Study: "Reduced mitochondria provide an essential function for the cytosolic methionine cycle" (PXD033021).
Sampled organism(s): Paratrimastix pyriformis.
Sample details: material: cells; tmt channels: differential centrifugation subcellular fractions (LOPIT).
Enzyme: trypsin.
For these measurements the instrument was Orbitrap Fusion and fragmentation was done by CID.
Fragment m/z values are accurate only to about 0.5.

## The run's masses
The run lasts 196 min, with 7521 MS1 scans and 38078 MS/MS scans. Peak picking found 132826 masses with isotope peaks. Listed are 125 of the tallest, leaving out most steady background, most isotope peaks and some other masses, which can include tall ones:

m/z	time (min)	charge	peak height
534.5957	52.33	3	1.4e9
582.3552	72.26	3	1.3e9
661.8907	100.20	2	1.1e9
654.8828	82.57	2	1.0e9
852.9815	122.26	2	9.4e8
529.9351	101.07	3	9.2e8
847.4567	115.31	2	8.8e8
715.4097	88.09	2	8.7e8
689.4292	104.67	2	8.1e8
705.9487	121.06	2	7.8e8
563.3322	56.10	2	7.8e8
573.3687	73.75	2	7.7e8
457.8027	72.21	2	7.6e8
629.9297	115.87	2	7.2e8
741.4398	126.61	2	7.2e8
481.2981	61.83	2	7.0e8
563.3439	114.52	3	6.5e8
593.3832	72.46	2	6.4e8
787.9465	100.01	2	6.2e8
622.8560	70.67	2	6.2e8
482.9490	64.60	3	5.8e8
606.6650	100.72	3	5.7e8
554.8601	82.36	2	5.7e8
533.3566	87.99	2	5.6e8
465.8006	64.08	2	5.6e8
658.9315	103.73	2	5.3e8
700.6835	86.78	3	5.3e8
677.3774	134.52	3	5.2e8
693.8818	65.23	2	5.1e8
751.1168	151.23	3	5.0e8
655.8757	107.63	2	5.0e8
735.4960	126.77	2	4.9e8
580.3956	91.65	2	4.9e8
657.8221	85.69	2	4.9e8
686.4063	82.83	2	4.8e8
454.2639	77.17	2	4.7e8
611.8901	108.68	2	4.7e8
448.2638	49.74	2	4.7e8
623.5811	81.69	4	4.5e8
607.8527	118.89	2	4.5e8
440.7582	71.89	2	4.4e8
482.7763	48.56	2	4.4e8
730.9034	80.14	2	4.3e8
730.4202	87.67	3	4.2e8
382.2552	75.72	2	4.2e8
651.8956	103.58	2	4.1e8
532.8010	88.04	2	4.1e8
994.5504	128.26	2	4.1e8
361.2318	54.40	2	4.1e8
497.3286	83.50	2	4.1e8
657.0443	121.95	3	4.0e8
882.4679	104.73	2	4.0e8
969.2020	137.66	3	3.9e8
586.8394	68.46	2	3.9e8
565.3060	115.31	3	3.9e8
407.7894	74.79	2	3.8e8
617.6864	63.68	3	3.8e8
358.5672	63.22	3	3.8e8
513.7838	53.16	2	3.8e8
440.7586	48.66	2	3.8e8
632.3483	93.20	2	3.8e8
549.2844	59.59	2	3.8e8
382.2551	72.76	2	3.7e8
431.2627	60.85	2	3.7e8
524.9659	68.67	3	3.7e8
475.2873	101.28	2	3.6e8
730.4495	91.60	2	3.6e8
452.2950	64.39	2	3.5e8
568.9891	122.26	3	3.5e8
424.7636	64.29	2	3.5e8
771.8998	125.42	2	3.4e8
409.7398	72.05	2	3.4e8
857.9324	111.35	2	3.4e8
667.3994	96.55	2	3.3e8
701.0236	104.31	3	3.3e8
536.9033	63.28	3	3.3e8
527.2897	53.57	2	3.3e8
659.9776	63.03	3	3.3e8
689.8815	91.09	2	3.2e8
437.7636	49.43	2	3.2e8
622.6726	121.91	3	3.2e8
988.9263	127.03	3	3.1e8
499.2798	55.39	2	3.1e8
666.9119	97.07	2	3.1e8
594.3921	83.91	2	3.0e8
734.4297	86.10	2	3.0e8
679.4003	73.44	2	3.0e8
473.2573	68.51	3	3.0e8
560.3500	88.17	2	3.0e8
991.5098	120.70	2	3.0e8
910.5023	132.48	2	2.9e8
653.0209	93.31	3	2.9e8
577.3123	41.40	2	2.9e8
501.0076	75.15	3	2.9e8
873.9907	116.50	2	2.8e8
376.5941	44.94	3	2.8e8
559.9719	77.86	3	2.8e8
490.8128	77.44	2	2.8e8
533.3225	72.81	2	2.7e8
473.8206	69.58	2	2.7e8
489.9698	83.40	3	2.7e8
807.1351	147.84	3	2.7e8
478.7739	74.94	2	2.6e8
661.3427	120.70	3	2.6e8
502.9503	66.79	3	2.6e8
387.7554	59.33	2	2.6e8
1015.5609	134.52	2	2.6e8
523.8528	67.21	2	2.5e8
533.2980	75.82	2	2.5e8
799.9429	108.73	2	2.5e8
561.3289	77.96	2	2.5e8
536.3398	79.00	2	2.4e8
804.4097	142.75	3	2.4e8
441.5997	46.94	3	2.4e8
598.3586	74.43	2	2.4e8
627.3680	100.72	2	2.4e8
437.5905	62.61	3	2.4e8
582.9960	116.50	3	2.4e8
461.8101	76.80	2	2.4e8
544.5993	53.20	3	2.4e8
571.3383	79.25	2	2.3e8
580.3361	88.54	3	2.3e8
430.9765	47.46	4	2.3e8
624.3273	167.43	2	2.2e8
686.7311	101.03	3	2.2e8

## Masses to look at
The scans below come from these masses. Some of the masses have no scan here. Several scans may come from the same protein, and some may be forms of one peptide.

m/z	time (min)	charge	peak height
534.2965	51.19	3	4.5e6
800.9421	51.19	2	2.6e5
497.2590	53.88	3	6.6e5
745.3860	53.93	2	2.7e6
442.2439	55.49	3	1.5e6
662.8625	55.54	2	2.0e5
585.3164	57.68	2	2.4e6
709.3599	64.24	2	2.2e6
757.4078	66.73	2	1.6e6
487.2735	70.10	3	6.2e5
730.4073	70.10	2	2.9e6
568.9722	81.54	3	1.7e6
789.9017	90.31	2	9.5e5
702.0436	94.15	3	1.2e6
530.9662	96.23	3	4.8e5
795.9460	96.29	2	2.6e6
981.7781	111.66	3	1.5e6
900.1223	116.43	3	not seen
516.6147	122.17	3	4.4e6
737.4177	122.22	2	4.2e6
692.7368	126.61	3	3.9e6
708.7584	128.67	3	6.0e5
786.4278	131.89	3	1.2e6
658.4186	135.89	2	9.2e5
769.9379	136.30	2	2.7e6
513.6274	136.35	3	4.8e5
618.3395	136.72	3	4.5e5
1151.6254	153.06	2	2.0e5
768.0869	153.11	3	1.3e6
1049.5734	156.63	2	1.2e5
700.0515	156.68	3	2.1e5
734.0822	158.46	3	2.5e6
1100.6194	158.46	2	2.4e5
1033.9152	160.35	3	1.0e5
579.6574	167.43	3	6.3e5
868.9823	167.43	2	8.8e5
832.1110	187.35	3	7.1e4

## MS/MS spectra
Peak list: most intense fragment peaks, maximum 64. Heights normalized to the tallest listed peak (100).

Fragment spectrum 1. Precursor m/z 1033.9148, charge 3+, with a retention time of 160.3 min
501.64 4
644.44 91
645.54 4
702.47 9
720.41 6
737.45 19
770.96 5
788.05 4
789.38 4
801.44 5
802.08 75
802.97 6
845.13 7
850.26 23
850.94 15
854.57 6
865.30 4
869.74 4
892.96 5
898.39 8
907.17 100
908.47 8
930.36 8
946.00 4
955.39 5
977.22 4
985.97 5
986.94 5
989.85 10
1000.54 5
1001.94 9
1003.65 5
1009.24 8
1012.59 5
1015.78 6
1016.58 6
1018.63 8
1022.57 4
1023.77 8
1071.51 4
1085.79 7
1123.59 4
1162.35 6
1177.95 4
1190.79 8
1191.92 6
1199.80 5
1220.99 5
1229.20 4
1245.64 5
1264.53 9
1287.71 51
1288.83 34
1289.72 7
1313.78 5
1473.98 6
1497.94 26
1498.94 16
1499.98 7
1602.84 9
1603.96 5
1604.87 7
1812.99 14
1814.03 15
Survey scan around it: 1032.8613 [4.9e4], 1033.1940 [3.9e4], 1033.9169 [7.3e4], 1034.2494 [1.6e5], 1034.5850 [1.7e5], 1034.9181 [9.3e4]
Top candidate: (+229.16)-QYRPLLEC(+57.02)LAEPLPPYPLYIGVLR (probable)
Peak annotations: 720.41 y6; 1287.71 y11; 644.44 y11 2+; 1497.94 y13; 985.97 y17 2+; 1000.54 b6; 737.45 b10 2+; 1602.84 b11; 802.08 b11 2+; 850.26 b12 2+; 1812.99 b13; 907.17 b13 2+; 1085.79 b16 2+; 702.47 y6-H2O; 898.39 b13-H2O 2+ or b13-NH3 2+; 1288.83 y11 M+1; 1498.94 y13 M+1; 1603.96 b11 M+1; 1814.03 b13 M+1

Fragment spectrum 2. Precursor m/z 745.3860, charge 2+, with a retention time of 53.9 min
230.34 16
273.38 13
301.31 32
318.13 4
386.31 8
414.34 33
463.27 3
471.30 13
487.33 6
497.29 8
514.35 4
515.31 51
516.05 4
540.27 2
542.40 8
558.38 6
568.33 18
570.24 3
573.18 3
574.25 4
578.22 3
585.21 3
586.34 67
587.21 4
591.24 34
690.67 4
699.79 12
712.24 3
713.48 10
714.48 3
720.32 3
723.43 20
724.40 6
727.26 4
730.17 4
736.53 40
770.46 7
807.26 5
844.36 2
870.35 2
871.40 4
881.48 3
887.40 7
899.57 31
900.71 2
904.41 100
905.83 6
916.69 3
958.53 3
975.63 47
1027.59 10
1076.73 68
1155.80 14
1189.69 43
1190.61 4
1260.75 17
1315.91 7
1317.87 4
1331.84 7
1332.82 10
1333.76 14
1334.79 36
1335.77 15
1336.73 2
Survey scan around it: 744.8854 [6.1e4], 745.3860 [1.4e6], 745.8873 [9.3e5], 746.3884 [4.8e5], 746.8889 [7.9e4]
Top candidate: (+229.16)-ALTAPSEQQC(+57.02)R (confident)
Peak annotations: 463.27 y3; 591.24 y4; 720.32 y5; 807.26 y6; 904.41 y7; 975.63 y8; 1076.73 y9; 1189.69 y10; 301.31 b1; 414.34 b2; 515.31 b3; 586.34 b4; 770.46 b6; 899.57 b7; 1027.59 b8; 1155.80 b9; 318.13 y2-NH3; 574.25 y4-NH3; 887.40 y7-NH3; 958.53 y8-NH3; 497.29 b3-H2O; 568.33 b4-H2O; 881.48 b7-H2O; 273.38 a1; 386.31 a2; 487.33 a3; 558.38 a4; 736.53 p-H2O 2+; 587.21 b4 M+1; 900.71 b7 M+1; 1190.61 y10 M+1

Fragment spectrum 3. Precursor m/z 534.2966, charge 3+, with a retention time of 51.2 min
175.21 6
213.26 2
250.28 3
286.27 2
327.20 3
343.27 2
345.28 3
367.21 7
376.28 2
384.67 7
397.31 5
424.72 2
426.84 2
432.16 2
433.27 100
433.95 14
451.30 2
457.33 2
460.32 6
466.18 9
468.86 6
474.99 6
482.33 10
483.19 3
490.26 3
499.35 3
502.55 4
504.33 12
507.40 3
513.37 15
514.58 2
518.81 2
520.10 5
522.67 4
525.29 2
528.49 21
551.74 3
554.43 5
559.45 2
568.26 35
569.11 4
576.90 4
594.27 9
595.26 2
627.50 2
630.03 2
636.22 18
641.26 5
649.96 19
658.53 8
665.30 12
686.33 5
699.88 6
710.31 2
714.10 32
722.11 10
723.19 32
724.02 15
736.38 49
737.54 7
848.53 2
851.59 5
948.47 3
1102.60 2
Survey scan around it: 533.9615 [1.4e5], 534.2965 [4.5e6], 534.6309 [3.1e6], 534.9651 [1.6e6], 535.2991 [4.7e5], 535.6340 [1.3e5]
Top candidate: (+229.16)-IRPGPDAAQYQR (confident)
Peak annotations: 175.21 y1; 466.18 y3; 594.27 y4; 665.30 y5; 736.38 y6; 948.47 y8; 474.99 y8 2+; 1102.60 y10; 551.74 y10 2+; 630.03 y11 2+; 343.27 b1; 499.35 b2; 250.28 b2 2+; 327.20 b4 2+; 433.27 b6 2+; 468.86 b7 2+; 504.33 b8 2+; 649.96 b10 2+; 714.10 b11 2+; 482.33 b2-NH3; 568.26 b9 2+ or a3; 528.49 p-H2O 3+; 483.19 b2-NH3 M+1; 595.26 y4 M+1; 737.54 y6 M+1

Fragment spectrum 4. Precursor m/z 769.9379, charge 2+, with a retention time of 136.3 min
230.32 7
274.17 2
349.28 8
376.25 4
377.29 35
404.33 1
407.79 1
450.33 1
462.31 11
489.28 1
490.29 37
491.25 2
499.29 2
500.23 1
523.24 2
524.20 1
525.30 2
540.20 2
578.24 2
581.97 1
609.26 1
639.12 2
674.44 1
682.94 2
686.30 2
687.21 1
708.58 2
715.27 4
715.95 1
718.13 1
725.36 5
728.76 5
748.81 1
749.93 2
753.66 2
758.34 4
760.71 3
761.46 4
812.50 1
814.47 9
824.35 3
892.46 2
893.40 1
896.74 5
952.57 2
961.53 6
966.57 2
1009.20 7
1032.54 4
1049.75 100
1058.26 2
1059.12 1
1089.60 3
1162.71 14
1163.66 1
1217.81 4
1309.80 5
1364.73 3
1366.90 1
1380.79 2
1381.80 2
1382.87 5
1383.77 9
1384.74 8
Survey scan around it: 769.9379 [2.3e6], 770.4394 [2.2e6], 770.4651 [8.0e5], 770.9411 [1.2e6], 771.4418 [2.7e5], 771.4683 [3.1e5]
Top candidate: (+229.16)-FIPQVFQQFR (confident)
Peak annotations: 725.36 y5; 824.35 y6; 952.57 y7; 1049.75 y8; 1162.71 y9; 377.29 b1; 490.29 b2; 715.27 b4; 814.47 b5; 961.53 b6; 1089.60 b7; 1217.81 b8; 1364.73 b9; 1032.54 y8-NH3; 349.28 a1; 462.31 a2; 491.25 b2 M+1; 1163.66 y9 M+1

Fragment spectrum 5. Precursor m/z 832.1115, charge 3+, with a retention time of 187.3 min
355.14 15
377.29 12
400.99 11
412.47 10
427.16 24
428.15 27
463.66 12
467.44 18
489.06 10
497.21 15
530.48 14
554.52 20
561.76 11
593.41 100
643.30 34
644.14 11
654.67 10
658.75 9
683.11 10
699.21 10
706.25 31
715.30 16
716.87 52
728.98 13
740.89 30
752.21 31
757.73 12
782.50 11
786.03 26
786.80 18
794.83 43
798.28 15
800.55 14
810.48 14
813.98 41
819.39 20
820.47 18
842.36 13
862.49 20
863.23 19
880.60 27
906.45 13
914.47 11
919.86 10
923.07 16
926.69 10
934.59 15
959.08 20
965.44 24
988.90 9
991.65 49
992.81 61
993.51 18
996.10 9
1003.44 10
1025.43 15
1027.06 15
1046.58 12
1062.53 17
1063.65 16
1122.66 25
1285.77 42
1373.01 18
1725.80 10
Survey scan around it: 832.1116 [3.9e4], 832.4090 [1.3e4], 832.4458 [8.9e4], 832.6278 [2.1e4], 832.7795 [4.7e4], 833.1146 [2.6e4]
Top candidate: (+229.16)-FPLAGFMEYFAGDILPAIHR (confident)
Peak annotations: 593.41 y5; 706.25 y6; 819.39 y7; 934.59 y8; 991.65 y9; 1062.53 y10; 355.14 y10 3+; 377.29 b1; 715.30 b5; 862.49 b6; 993.51 b7; 1122.66 b8; 1285.77 b9; 643.30 b9 2+; 716.87 b10 2+

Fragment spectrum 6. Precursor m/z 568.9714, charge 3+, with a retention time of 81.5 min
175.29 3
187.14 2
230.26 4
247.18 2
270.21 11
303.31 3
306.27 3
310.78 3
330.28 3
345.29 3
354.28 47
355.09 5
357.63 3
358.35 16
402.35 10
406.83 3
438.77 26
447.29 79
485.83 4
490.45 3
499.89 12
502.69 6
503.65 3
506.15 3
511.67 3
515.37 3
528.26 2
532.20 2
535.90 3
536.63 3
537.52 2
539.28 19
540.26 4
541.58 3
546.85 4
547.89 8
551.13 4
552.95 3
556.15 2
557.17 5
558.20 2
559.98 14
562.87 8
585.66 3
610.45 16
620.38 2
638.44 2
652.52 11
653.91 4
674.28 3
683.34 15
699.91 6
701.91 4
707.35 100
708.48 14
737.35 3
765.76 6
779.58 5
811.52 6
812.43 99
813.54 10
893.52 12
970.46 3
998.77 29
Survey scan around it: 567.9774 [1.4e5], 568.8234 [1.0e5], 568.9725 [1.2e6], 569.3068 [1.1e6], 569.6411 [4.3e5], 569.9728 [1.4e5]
Top candidate: (+229.16)-QPDLEWPAHVQR (confident)
Peak annotations: 175.29 y1; 303.31 y2; 402.35 y3; 539.28 y4; 270.21 y4 2+; 610.45 y5; 707.35 y6; 354.28 y6 2+; 893.52 y7; 447.29 y7 2+; 358.35 b1; 683.34 b4; 812.43 b5; 998.77 b6; 499.89 b6 2+; 652.52 b9 2+; 701.91 b10 2+; 330.28 a1; 540.26 y4 M+1; 708.48 y6 M+1; 813.54 b5 M+1

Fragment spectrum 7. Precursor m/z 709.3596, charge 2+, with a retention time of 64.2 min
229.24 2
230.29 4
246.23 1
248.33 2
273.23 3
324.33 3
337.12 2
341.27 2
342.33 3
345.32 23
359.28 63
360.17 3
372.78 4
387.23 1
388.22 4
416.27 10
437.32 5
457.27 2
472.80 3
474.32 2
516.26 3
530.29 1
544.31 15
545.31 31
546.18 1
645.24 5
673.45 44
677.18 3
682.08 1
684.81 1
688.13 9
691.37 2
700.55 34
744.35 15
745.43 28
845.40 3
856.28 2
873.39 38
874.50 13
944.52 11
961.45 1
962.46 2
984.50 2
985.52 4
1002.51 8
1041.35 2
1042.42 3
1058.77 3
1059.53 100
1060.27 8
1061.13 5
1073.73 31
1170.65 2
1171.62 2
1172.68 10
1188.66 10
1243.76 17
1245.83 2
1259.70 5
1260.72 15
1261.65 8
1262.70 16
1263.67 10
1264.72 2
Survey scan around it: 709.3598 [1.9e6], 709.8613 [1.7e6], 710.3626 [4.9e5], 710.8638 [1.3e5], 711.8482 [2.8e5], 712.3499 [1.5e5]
Top candidate: (+229.16)-DAQEAEADLAR (confident)
Peak annotations: 246.23 y2; 359.28 y3; 474.32 y4; 545.31 y5; 273.23 y5 2+; 745.43 y7; 874.50 y8; 1002.51 y9; 1073.73 y10; 345.32 b1; 416.27 b2; 544.31 b3; 673.45 b4; 744.35 b5; 873.39 b6; 944.52 b7; 1059.53 b8; 1172.68 b9; 1243.76 b10; 229.24 y2-NH3; 341.27 y3-H2O; 342.33 y3-NH3; 457.27 y4-NH3; 984.50 y9-H2O; 985.52 y9-NH3; 1042.42 b8-NH3; 388.22 a2; 516.26 a3; 645.24 a4; 845.40 a6; 700.55 p-H2O 2+; 360.17 y3 M+1; 546.18 y5 M+1

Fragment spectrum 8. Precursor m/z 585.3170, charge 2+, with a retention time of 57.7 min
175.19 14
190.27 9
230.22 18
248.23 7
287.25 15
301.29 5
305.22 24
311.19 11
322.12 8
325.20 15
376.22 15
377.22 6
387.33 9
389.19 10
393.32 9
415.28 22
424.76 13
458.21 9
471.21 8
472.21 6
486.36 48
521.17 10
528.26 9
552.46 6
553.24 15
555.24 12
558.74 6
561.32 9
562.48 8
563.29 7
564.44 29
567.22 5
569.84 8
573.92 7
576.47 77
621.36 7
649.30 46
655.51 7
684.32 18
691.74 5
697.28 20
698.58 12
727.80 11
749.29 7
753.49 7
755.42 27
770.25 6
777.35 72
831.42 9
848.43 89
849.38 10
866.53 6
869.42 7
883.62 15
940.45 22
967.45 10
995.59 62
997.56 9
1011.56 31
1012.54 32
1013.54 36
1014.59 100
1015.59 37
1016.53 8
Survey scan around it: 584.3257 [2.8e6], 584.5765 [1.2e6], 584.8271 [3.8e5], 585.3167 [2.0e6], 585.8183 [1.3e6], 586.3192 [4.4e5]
Top candidate: (+229.16)-GQAYQAFR (confident)
Peak annotations: 175.19 y1; 322.12 y2; 393.32 y3; 521.17 y4; 684.32 y5; 755.42 y6; 883.62 y7; 287.25 b1; 415.28 b2; 486.36 b3; 649.30 b4; 777.35 b5; 848.43 b6; 995.59 b7; 305.22 y2-NH3; 376.22 y3-NH3; 866.53 y7-NH3; 831.42 b6-NH3; 387.33 a2; 621.36 a4; 576.47 p-H2O 2+; 849.38 b6 M+1

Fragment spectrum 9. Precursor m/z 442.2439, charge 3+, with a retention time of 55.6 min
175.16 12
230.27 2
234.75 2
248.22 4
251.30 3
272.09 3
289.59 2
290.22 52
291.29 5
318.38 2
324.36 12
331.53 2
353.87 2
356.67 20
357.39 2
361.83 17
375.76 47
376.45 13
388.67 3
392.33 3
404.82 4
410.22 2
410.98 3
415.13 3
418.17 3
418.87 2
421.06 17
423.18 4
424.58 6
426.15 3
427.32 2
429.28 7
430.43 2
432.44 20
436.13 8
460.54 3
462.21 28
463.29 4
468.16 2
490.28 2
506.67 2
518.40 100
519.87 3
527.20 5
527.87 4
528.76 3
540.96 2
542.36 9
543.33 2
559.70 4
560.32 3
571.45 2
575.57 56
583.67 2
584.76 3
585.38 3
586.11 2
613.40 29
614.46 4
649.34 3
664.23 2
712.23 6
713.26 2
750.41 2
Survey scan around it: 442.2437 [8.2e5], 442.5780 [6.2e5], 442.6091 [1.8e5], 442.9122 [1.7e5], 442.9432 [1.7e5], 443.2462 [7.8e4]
Top candidate: (+229.16)-AQLAHLGDDR (confident)
Peak annotations: 175.16 y1; 290.22 y2; 462.21 y4; 356.67 y6 2+; 392.33 y7 2+; 429.28 b2; 542.36 b3; 613.40 b4; 750.41 b5; 375.76 b5 2+; 432.44 b6 2+; 518.40 b8 2+; 575.57 b9 2+; 430.43 b2 M+1; 463.29 y4 M+1; 543.33 b3 M+1; 614.46 b4 M+1

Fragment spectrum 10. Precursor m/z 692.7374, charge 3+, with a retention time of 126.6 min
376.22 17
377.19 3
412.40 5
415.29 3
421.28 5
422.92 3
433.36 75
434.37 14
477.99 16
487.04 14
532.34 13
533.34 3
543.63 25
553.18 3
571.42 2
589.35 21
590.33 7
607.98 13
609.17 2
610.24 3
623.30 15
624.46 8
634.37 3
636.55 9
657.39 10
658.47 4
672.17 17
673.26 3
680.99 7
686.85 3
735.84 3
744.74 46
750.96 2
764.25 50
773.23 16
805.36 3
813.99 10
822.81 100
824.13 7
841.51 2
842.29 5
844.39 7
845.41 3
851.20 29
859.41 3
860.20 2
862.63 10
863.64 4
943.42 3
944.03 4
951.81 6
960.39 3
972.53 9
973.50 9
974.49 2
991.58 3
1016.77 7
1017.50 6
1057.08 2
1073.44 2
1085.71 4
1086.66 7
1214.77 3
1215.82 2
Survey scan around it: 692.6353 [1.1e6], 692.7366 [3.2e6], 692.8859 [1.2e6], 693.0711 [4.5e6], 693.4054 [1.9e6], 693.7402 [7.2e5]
Top candidate: (+229.16)-ALSGVTTIIEGDTGVGK(+229.16) (confident)
Peak annotations: 376.22 y1; 433.36 y2; 532.34 y3; 589.35 y4; 805.36 y6; 862.63 y7; 991.58 y8; 657.39 b5; 859.41 b7; 972.53 b8; 487.04 b8 2+; 1085.71 b9; 1214.77 b10; 607.98 b10 2+; 636.55 b11 2+; 744.74 b13 2+; 773.23 b14 2+; 822.81 b15 2+; 851.20 b16 2+; 415.29 y2-H2O; 973.50 y8-H2O; 841.51 b7-H2O; 477.99 b8-H2O 2+; 764.25 b14-H2O 2+; 377.19 y1 M+1; 434.37 y2 M+1; 533.34 y3 M+1; 590.33 y4 M+1; 658.47 b5 M+1; 863.64 y7 M+1; 1215.82 b10 M+1

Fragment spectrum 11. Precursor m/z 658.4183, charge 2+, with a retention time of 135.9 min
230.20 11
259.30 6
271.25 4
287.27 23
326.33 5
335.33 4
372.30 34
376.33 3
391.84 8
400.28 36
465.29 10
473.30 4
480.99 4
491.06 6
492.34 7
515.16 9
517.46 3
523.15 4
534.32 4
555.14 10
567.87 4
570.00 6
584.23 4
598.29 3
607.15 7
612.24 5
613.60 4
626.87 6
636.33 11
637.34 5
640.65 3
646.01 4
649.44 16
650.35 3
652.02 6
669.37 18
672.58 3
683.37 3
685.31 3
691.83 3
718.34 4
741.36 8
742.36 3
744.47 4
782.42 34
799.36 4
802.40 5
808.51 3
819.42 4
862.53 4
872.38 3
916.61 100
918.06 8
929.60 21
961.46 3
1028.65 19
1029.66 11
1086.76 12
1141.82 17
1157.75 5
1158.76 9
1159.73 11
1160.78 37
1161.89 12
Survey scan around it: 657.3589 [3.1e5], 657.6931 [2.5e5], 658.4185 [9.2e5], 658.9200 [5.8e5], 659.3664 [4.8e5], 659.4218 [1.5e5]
Top candidate: (+229.16)-GLPTALFVLR (confident)
Peak annotations: 534.32 y4; 916.61 y8; 1029.66 y9; 287.27 b1; 400.28 b2; 598.29 b4; 669.37 b5; 782.42 b6; 929.60 b7; 1028.65 b8; 1141.82 b9; 271.25 y2-NH3; 802.40 y7-NH3; 259.30 a1; 372.30 a2; 649.44 p-H2O 2+

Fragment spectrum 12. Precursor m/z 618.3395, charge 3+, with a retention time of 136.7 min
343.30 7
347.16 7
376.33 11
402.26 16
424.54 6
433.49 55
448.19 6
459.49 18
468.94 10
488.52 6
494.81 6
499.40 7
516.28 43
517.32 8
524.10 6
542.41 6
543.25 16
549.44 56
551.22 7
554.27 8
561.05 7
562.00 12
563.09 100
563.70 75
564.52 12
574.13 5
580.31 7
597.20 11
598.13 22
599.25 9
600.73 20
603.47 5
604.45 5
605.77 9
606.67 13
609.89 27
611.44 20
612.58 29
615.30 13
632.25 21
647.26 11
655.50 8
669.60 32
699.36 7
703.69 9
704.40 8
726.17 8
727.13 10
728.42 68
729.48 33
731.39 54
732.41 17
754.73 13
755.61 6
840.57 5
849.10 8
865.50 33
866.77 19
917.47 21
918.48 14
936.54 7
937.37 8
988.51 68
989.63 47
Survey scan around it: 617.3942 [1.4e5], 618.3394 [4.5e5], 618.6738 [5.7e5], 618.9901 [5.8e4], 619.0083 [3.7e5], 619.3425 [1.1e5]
Top candidate: (+229.16)-LC(+57.02)EVWAHLVNGLGR (confident)
Peak annotations: 402.26 y4; 516.28 y5; 615.30 y6; 728.42 y7; 865.50 y8; 433.49 y8 2+; 936.54 y9; 468.94 y9 2+; 562.00 y10 2+; 611.44 y11 2+; 343.30 b1; 632.25 b3; 731.39 b4; 917.47 b5; 988.51 b6; 563.09 b7 2+; 669.60 b9 2+; 554.27 b7-H2O 2+; 612.58 p-H2O 3+; 517.32 y5 M+1; 729.48 y7 M+1; 732.41 b4 M+1; 918.48 b5 M+1; 989.63 b6 M+1

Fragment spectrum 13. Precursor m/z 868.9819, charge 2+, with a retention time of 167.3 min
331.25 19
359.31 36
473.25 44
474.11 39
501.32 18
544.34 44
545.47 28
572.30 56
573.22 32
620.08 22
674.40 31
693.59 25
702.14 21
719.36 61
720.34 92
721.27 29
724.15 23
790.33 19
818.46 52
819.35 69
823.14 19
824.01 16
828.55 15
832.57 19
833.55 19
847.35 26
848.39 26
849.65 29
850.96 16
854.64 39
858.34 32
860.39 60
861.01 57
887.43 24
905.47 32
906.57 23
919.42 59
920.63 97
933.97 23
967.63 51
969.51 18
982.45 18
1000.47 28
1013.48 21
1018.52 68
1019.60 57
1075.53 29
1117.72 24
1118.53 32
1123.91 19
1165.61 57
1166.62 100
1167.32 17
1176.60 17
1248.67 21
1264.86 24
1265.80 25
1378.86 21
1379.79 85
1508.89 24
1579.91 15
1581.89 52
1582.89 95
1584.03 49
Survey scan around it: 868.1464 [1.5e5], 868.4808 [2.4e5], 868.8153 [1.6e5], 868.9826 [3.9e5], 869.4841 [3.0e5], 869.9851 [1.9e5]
Top candidate: (+229.16)-ENVFVSIVC(+57.02)ALTR (confident)
Peak annotations: 832.57 y7; 919.42 y8; 1018.52 y9; 1165.61 y10; 1378.86 y12; 359.31 b1; 473.25 b2; 572.30 b3; 818.46 b5; 905.47 b6; 1117.72 b8; 887.43 b6-H2O; 331.25 a1; 544.34 a3; 719.36 y6 or b4; 1000.47 b7-H2O or y9-H2O; 906.57 b6 M+1

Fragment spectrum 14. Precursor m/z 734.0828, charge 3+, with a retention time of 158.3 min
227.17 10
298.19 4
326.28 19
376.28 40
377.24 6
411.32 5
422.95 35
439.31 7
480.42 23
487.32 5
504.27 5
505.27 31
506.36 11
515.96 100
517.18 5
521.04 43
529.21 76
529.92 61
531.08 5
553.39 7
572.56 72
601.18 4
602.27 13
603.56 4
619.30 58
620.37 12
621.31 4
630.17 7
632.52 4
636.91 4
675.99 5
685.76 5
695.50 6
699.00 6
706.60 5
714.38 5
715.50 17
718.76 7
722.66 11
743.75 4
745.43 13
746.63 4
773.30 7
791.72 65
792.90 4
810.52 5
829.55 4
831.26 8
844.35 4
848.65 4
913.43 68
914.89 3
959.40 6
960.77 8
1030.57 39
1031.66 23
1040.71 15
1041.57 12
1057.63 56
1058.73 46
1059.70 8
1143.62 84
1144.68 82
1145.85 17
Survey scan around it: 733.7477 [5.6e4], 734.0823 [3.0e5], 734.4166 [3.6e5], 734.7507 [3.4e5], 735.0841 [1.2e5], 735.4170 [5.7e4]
Top candidate: (+229.16)-LC(+57.02)ELVDALPEVINEK(+229.16) (confident)
Peak annotations: 376.28 y1; 505.27 y2; 619.30 y3; 1057.63 y7; 529.21 y7 2+; 745.43 b4; 844.35 b5; 422.95 b5 2+; 959.40 b6; 480.42 b6 2+; 1030.57 b7; 515.96 b7 2+; 1143.62 b8; 572.56 b8 2+; 791.72 b12 2+; 848.65 b13 2+; 913.43 b14 2+; 487.32 y2-H2O; 602.27 y3-NH3; 714.38 y4-H2O; 715.50 y4-NH3; 377.24 y1 M+1; 506.36 y2 M+1; 620.37 y3 M+1; 1031.66 b7 M+1; 1058.73 y7 M+1

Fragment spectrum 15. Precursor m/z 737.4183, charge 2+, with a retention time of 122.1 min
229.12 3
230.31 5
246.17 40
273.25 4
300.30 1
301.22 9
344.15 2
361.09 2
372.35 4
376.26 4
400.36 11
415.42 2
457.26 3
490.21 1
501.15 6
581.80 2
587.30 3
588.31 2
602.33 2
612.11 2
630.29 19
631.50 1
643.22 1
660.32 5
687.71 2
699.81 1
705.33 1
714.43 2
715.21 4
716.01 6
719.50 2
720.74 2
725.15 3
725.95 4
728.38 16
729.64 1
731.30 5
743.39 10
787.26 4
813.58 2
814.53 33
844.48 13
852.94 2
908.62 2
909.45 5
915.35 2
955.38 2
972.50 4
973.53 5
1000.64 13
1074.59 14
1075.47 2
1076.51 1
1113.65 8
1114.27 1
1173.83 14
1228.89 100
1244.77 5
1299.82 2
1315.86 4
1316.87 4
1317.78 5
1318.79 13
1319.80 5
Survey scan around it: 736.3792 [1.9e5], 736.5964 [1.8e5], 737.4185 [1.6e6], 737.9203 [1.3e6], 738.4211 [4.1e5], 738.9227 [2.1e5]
Top candidate: (+229.16)-AVTELAWLDAR (confident)
Peak annotations: 246.17 y2; 660.32 y5; 731.30 y6; 844.48 y7; 973.53 y8; 1074.59 y9; 1173.83 y10; 587.30 y10 2+; 301.22 b1; 400.36 b2; 501.15 b3; 630.29 b4; 743.39 b5; 814.53 b6; 1000.64 b7; 1113.65 b8; 1228.89 b9; 1299.82 b10; 229.12 y2-NH3; 457.26 y4-NH3; 273.25 a1; 372.35 a2; 972.50 a7; 728.38 p-H2O 2+; 1075.47 y9 M+1

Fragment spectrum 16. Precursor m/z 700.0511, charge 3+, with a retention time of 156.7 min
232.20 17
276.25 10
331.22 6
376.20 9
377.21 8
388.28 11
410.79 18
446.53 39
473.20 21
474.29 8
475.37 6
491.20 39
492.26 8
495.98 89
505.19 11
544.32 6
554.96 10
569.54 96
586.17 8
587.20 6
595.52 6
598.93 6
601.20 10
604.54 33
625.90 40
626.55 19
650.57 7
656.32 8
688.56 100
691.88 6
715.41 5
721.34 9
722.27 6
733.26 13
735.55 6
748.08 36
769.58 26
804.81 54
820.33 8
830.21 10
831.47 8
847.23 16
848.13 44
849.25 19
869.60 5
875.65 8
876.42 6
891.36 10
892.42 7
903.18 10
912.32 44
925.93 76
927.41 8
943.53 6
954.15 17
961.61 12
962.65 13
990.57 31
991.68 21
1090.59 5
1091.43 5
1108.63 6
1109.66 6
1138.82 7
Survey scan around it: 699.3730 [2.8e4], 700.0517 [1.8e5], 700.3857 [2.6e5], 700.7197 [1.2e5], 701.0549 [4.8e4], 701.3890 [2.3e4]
Top candidate: (+229.16)-SYLQVAVFLDEINTTR (confident)
Peak annotations: 276.25 y2; 491.20 y4; 733.26 y6; 848.13 y7; 961.61 y8; 1108.63 y9; 554.96 y9 2+; 721.34 b4; 820.33 b5; 410.79 b5 2+; 990.57 b7; 495.98 b7 2+; 569.54 b8 2+; 625.90 b9 2+; 748.08 b11 2+; 804.81 b12 2+; 912.32 b14 2+; 473.20 y4-H2O; 715.41 y6-H2O; 943.53 y8-H2O; 1090.59 y9-H2O; 903.18 b14-H2O 2+; 604.54 y10 2+ or y5; 891.36 b6 or y15 2+; 962.65 b15 2+ or a7; 474.29 y4-H2O M+1; 492.26 y4 M+1; 849.25 y7 M+1; 991.68 b7 M+1

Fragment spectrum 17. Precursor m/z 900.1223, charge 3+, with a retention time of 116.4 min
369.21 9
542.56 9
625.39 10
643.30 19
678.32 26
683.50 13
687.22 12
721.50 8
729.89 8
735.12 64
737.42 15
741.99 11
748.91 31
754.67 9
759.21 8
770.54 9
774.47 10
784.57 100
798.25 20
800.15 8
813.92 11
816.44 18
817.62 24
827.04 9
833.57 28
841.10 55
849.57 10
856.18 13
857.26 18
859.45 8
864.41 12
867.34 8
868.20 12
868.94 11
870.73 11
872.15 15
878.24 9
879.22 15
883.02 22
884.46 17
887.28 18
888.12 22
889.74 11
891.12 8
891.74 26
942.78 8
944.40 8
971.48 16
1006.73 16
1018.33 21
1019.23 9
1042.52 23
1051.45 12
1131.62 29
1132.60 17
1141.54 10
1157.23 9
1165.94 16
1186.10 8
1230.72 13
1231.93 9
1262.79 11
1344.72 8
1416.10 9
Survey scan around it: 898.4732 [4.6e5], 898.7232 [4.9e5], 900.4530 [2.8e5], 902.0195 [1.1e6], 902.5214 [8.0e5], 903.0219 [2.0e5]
Top candidate: (+229.16)-GFATMPHQGQALVLMAEAC(+57.02)SPPR (confident)
Peak annotations: 369.21 y3; 687.22 y6; 887.28 y8; 1018.33 y9; 1131.62 y10; 1230.72 y11; 800.15 y15 2+; 864.41 y16 2+; 737.42 b5; 971.48 b7; 678.32 b11 2+; 735.12 b12 2+; 784.57 b13 2+; 841.10 b14 2+; 1006.73 b17 2+; 1042.52 b18 2+; 1165.94 b20 2+; 1262.79 b22 2+; 798.25 y7-H2O; 816.44 y7 or b6-H2O; 1019.23 y9 M+1; 1132.60 y10 M+1

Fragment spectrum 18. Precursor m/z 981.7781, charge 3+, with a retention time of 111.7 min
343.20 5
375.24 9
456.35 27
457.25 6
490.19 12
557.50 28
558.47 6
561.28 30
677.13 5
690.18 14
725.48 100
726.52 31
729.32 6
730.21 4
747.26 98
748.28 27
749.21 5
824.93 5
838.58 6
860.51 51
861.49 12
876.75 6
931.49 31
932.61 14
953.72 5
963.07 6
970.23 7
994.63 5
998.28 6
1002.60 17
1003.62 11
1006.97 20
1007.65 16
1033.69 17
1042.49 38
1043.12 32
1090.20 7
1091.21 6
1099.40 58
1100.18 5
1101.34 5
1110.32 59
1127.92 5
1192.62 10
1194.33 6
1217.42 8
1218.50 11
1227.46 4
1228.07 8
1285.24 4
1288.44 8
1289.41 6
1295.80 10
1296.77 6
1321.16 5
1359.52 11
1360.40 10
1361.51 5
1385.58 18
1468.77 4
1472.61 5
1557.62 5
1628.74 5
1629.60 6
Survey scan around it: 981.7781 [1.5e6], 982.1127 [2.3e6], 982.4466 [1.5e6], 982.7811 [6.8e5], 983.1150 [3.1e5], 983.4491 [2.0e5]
Top candidate: (+229.16)-IITPAPGDDGEGDDDDEAALGEADAER (confident)
Peak annotations: 375.24 y3; 490.19 y4; 561.28 y5; 690.18 y6; 747.26 y7; 860.51 y8; 931.49 y9; 1002.60 y10; 824.93 y16 2+; 1110.32 y22 2+; 1194.33 y24 2+; 343.20 b1; 456.35 b2; 557.50 b3; 725.48 b5; 994.63 b8; 1295.80 b11; 1006.97 b18 2+; 1042.49 b19 2+; 1099.40 b20 2+; 1285.24 b24 2+; 1385.58 b26 2+; 729.32 y7-H2O; 1090.20 b20-H2O 2+; 1218.50 b23-H2O 2+; 457.25 b2 M+1; 558.47 b3 M+1; 726.52 b5 M+1; 748.28 y7 M+1; 861.49 y8 M+1; 932.61 y9 M+1; 1003.62 y10 M+1; 1296.77 b11 M+1

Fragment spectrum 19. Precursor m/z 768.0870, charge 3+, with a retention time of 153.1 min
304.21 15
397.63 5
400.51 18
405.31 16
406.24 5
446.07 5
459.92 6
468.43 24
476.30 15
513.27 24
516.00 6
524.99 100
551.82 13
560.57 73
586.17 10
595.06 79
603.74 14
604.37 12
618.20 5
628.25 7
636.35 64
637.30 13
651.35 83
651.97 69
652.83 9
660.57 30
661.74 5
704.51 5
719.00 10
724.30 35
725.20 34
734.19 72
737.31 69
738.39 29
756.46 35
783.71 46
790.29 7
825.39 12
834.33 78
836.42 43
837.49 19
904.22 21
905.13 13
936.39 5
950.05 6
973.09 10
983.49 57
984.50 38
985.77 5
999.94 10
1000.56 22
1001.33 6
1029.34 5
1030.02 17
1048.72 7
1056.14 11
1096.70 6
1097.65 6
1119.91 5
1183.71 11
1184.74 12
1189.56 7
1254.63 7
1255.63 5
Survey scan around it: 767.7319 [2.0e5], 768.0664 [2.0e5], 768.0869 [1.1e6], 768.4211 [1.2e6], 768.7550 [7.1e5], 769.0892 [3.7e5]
Top candidate: (+229.16)-VALPNPNLASLFVTC(+57.02)ATER (confident)
Peak annotations: 304.21 y2; 405.31 y3; 476.30 y4; 636.35 y5; 737.31 y6; 836.42 y7; 983.49 y8; 1096.70 y9; 1183.71 y10; 1254.63 y11; 513.27 b3; 468.43 b7 2+; 1048.72 b8; 524.99 b8 2+; 560.57 b9 2+; 603.74 b10 2+; 660.57 b11 2+; 734.19 b12 2+; 783.71 b13 2+; 834.33 b14 2+; 999.94 b17 2+; 618.20 y5-H2O; 595.06 b10-H2O 2+; 651.35 b11-H2O 2+; 551.82 b9-H2O 2+ or b9-NH3 2+; 406.24 y3 M+1; 637.30 y5 M+1; 738.39 y6 M+1; 837.49 y7 M+1; 984.50 y8 M+1; 1255.63 y11 M+1

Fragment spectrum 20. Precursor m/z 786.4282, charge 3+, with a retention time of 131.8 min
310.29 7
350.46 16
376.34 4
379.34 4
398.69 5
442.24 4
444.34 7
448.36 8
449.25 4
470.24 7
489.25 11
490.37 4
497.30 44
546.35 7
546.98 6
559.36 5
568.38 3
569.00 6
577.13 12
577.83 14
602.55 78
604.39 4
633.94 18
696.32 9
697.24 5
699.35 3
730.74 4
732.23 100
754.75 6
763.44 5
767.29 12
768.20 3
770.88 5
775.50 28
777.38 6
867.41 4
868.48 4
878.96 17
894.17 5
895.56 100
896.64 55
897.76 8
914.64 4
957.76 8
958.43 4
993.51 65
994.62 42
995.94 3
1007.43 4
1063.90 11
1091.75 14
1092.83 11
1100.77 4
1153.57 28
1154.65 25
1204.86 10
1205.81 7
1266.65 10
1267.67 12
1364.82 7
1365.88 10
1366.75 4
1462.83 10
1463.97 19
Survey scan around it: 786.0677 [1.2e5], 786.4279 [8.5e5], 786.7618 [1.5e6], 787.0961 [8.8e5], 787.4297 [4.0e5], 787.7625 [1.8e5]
Top candidate: (+229.16)-MQLPPVPVLC(+57.02)PEAHDVLGR (confident)
Peak annotations: 444.34 y4; 559.36 y5; 696.32 y6; 767.29 y7; 993.51 y9; 497.30 y9 2+; 1153.57 y10; 577.13 y10 2+; 1266.65 y11; 633.94 y11 2+; 1365.88 y12; 1462.83 y13; 732.23 y13 2+; 878.96 y16 2+; 489.25 b2; 602.55 b3; 699.35 b4; 350.46 b4 2+; 895.56 b6; 448.36 b6 2+; 1091.75 b8; 1204.86 b9; 1364.82 b10; 957.76 b15 2+; 1007.43 b16 2+; 1063.90 b17 2+; 568.38 y10-H2O 2+; 490.37 b2 M+1; 697.24 y6 M+1; 768.20 y7 M+1; 994.62 y9 M+1; 1092.83 b8 M+1; 1154.65 y10 M+1; 1205.81 b9 M+1; 1366.75 y12 M+1

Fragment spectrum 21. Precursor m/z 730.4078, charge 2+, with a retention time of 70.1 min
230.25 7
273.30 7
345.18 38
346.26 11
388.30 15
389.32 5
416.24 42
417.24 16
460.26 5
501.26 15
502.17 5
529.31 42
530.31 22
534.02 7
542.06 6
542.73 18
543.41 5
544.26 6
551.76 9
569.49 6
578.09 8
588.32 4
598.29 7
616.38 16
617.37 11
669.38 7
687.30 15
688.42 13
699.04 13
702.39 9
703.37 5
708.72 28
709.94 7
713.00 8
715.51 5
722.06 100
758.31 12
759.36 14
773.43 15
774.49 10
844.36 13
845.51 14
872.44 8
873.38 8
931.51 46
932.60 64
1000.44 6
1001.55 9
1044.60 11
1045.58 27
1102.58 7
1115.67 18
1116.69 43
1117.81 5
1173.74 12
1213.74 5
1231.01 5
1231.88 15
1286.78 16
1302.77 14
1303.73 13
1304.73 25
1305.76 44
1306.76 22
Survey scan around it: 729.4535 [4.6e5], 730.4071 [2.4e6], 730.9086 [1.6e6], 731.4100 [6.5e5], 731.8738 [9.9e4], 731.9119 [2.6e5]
Top candidate: (+229.16)-DAISAANQTALR (confident)
Peak annotations: 460.26 y4; 702.39 y6; 773.43 y7; 844.36 y8; 931.51 y9; 1044.60 y10; 1115.67 y11; 345.18 b1; 416.24 b2; 529.31 b3; 616.38 b4; 687.30 b5; 758.31 b6; 872.44 b7; 1000.44 b8; 598.29 b4-H2O; 669.38 b5-H2O; 388.30 a2; 501.26 a3; 417.24 b2 M+1; 703.37 y6 M+1; 774.49 y7 M+1

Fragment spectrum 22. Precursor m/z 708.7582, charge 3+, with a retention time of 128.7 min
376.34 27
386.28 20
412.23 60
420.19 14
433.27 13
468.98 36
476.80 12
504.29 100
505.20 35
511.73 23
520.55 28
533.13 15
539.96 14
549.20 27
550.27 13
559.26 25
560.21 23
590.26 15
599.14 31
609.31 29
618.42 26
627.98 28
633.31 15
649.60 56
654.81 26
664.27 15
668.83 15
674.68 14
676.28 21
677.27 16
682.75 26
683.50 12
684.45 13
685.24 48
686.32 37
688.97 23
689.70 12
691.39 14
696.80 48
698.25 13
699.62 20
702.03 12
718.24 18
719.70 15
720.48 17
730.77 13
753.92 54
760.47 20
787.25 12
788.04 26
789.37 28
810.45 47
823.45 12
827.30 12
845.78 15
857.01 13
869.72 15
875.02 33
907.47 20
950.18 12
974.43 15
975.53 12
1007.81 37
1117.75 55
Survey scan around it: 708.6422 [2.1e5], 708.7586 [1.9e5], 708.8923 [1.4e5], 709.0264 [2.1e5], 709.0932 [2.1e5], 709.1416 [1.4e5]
Top candidate: (+229.16)-ASQGIHLAPLFAALEK(+229.16) (confident)
Peak annotations: 376.34 y1; 618.42 y3; 760.47 y5; 907.47 y6; 1117.75 y8; 823.45 b6; 412.23 b6 2+; 468.98 b7 2+; 1007.81 b8; 504.29 b8 2+; 753.92 b13 2+; 810.45 b14 2+; 875.02 b15 2+

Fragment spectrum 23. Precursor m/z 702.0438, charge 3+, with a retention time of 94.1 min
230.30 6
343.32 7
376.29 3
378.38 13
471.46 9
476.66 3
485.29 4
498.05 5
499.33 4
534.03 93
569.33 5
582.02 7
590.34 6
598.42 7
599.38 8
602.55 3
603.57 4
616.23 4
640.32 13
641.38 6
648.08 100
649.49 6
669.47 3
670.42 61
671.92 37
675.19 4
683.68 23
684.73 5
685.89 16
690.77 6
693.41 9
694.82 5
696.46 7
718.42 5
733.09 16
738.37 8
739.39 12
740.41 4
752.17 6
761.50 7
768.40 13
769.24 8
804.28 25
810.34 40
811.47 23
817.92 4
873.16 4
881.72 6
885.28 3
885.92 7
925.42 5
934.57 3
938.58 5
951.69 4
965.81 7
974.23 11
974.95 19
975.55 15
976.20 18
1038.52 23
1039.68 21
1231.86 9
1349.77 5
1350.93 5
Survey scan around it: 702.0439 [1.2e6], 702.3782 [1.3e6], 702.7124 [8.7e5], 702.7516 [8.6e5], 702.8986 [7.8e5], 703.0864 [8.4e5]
Top candidate: (+229.16)-LQQRPVDLDAVAAYC(+57.02)R (confident)
Peak annotations: 569.33 y4; 640.32 y5; 739.39 y6; 810.34 y7; 925.42 y8; 1038.52 y9; 1349.77 y12; 343.32 b1; 471.46 b2; 599.38 b3; 378.38 b4 2+; 951.69 b6; 534.03 b7 2+; 590.34 b8 2+; 648.08 b9 2+; 683.68 b10 2+; 733.09 b11 2+; 768.40 b12 2+; 804.28 b13 2+; 738.37 b4-NH3; 934.57 b6-NH3; 641.38 y5 M+1; 740.41 y6 M+1; 811.47 y7 M+1; 1350.93 y12 M+1

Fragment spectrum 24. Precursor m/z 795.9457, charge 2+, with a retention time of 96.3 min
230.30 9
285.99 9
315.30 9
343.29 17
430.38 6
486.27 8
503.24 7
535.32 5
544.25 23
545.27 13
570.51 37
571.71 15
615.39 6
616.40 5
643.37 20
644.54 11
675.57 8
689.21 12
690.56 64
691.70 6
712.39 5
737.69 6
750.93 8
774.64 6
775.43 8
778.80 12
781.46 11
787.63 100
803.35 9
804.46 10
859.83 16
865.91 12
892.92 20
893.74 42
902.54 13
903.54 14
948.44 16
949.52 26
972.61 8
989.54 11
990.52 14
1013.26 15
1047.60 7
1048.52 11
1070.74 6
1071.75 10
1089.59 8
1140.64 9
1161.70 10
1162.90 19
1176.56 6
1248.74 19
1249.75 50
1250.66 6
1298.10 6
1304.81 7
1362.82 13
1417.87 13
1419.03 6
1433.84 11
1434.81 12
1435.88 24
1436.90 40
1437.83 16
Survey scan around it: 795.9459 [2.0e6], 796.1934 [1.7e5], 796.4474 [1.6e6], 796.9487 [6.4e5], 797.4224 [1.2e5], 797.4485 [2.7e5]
Top candidate: (+229.16)-LSNVC(+57.02)VSVSQIR (confident)
Peak annotations: 503.24 y4; 948.44 y8; 1047.60 y9; 1161.70 y10; 1248.74 y11; 343.29 b1; 430.38 b2; 544.25 b3; 643.37 b4; 803.35 b5; 902.54 b6; 989.54 b7; 486.27 y4-NH3; 972.61 b7-NH3; 1070.74 b8-H2O; 315.30 a1; 615.39 a4; 775.43 a5

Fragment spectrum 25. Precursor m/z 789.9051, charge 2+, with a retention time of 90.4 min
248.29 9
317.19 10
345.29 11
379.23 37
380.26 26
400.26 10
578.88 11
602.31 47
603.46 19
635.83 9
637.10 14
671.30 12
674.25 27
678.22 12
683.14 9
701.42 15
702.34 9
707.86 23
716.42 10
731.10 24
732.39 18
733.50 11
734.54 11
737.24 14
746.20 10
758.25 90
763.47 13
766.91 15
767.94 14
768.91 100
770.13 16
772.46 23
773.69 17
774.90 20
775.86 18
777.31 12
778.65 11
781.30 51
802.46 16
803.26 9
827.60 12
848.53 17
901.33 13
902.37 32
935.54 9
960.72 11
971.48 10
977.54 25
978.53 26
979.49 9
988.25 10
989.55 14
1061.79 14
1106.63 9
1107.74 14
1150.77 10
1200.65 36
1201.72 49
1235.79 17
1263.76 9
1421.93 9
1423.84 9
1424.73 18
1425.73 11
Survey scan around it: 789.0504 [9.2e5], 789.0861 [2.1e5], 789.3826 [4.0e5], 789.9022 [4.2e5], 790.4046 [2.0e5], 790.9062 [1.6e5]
Top candidate: (+229.16)-SLGDEAVSPDGFR (confident)
Peak annotations: 379.23 y3; 678.22 y6; 777.31 y7; 848.53 y8; 977.54 y9; 317.19 b1; 602.31 b4; 802.46 b6; 1200.65 b10; 781.30 p-H2O 2+; 603.46 b4 M+1; 803.26 b6 M+1

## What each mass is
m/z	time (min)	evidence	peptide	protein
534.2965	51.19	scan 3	(+229.16)-IRPGPDAAQYQR	E3 ubiquitin-protein ligase (A0ABQ8UGX6)
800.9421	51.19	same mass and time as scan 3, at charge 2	(+229.16)-IRPGPDAAQYQR	E3 ubiquitin-protein ligase (A0ABQ8UGX6)
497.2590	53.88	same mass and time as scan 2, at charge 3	(+229.16)-ALTAPSEQQC(+57.02)R	E3 ubiquitin-protein ligase (A0ABQ8UGX6)
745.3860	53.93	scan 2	(+229.16)-ALTAPSEQQC(+57.02)R	E3 ubiquitin-protein ligase (A0ABQ8UGX6)
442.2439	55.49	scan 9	(+229.16)-AQLAHLGDDR	E3 ubiquitin-protein ligase (A0ABQ8UGX6)
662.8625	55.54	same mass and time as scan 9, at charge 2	(+229.16)-AQLAHLGDDR	E3 ubiquitin-protein ligase (A0ABQ8UGX6)
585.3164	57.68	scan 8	(+229.16)-GQAYQAFR	E3 ubiquitin-protein ligase (A0ABQ8UGX6)
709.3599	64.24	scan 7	(+229.16)-DAQEAEADLAR	E3 ubiquitin-protein ligase (A0ABQ8UGX6)
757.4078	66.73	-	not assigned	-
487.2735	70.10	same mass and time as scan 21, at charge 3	(+229.16)-DAISAANQTALR	E3 ubiquitin-protein ligase (A0ABQ8UGX6)
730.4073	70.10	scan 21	(+229.16)-DAISAANQTALR	E3 ubiquitin-protein ligase (A0ABQ8UGX6)
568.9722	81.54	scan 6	(+229.16)-QPDLEWPAHVQR	E3 ubiquitin-protein ligase (A0ABQ8UGX6)
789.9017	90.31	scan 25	(+229.16)-SLGDEAVSPDGFR	E3 ubiquitin-protein ligase (A0ABQ8UGX6)
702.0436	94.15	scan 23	(+229.16)-LQQRPVDLDAVAAYC(+57.02)R	E3 ubiquitin-protein ligase (A0ABQ8UGX6)
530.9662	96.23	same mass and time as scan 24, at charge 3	(+229.16)-LSNVC(+57.02)VSVSQIR	E3 ubiquitin-protein ligase (A0ABQ8UGX6)
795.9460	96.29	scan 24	(+229.16)-LSNVC(+57.02)VSVSQIR	E3 ubiquitin-protein ligase (A0ABQ8UGX6)
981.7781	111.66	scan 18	(+229.16)-IITPAPGDDGEGDDDDEAALGEADAER	E3 ubiquitin-protein ligase (A0ABQ8UGX6)
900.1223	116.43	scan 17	(+229.16)-GFATMPHQGQALVLMAEAC(+57.02)SPPR	E3 ubiquitin-protein ligase (A0ABQ8UGX6)
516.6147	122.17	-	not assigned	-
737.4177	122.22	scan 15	(+229.16)-AVTELAWLDAR	E3 ubiquitin-protein ligase (A0ABQ8UGX6)
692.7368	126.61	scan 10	(+229.16)-ALSGVTTIIEGDTGVGK(+229.16)	E3 ubiquitin-protein ligase (A0ABQ8UGX6)
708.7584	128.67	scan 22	(+229.16)-ASQGIHLAPLFAALEK(+229.16)	E3 ubiquitin-protein ligase (A0ABQ8UGX6)
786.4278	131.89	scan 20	(+229.16)-MQLPPVPVLC(+57.02)PEAHDVLGR	E3 ubiquitin-protein ligase (A0ABQ8UGX6)
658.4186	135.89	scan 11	(+229.16)-GLPTALFVLR	E3 ubiquitin-protein ligase (A0ABQ8UGX6)
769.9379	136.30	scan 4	(+229.16)-FIPQVFQQFR	E3 ubiquitin-protein ligase (A0ABQ8UGX6)
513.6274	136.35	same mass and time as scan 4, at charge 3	(+229.16)-FIPQVFQQFR	E3 ubiquitin-protein ligase (A0ABQ8UGX6)
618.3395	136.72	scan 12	(+229.16)-LC(+57.02)EVWAHLVNGLGR	E3 ubiquitin-protein ligase (A0ABQ8UGX6)
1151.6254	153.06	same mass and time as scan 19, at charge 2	(+229.16)-VALPNPNLASLFVTC(+57.02)ATER	E3 ubiquitin-protein ligase (A0ABQ8UGX6)
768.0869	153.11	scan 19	(+229.16)-VALPNPNLASLFVTC(+57.02)ATER	E3 ubiquitin-protein ligase (A0ABQ8UGX6)
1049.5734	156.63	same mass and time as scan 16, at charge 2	(+229.16)-SYLQVAVFLDEINTTR	E3 ubiquitin-protein ligase (A0ABQ8UGX6)
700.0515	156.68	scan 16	(+229.16)-SYLQVAVFLDEINTTR	E3 ubiquitin-protein ligase (A0ABQ8UGX6)
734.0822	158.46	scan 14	(+229.16)-LC(+57.02)ELVDALPEVINEK(+229.16)	E3 ubiquitin-protein ligase (A0ABQ8UGX6)
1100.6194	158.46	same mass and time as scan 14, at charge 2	(+229.16)-LC(+57.02)ELVDALPEVINEK(+229.16)	E3 ubiquitin-protein ligase (A0ABQ8UGX6)
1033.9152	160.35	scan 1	(+229.16)-QYRPLLEC(+57.02)LAEPLPPYPLYIGVLR	E3 ubiquitin-protein ligase (A0ABQ8UGX6)
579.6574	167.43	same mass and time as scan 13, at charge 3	(+229.16)-ENVFVSIVC(+57.02)ALTR	E3 ubiquitin-protein ligase (A0ABQ8UGX6)
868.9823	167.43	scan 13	(+229.16)-ENVFVSIVC(+57.02)ALTR	E3 ubiquitin-protein ligase (A0ABQ8UGX6)
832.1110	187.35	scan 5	(+229.16)-FPLAGFMEYFAGDILPAIHR	E3 ubiquitin-protein ligase (A0ABQ8UGX6)

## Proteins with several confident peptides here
- Scans 1, 2, 3, 4, 5, 6, 7, 8, 9, 10, 11, 12, 13, 14, 15, 16, 17, 18, 19, 20, 21, 22, 23, 24 and 25: 25 peptides of E3 ubiquitin-protein ligase (PAPYR_5673, A0ABQ8UGX6). These scans cover residues 319-330, 595-610, 657-675, 947-983, 1105-1116, 1424-1446, 1992-2008, 2011-2024, 2026-2045, 2298-2309, 2311-2326, 2519-2529, 2638-2650, 2915-2927, 3079-3088, 3399-3425, 3756-3774, 3851-3861, 3871-3880, 3930-3940, 4242-4249, 4569-4584 and 5776-5799 of its 5991 residues.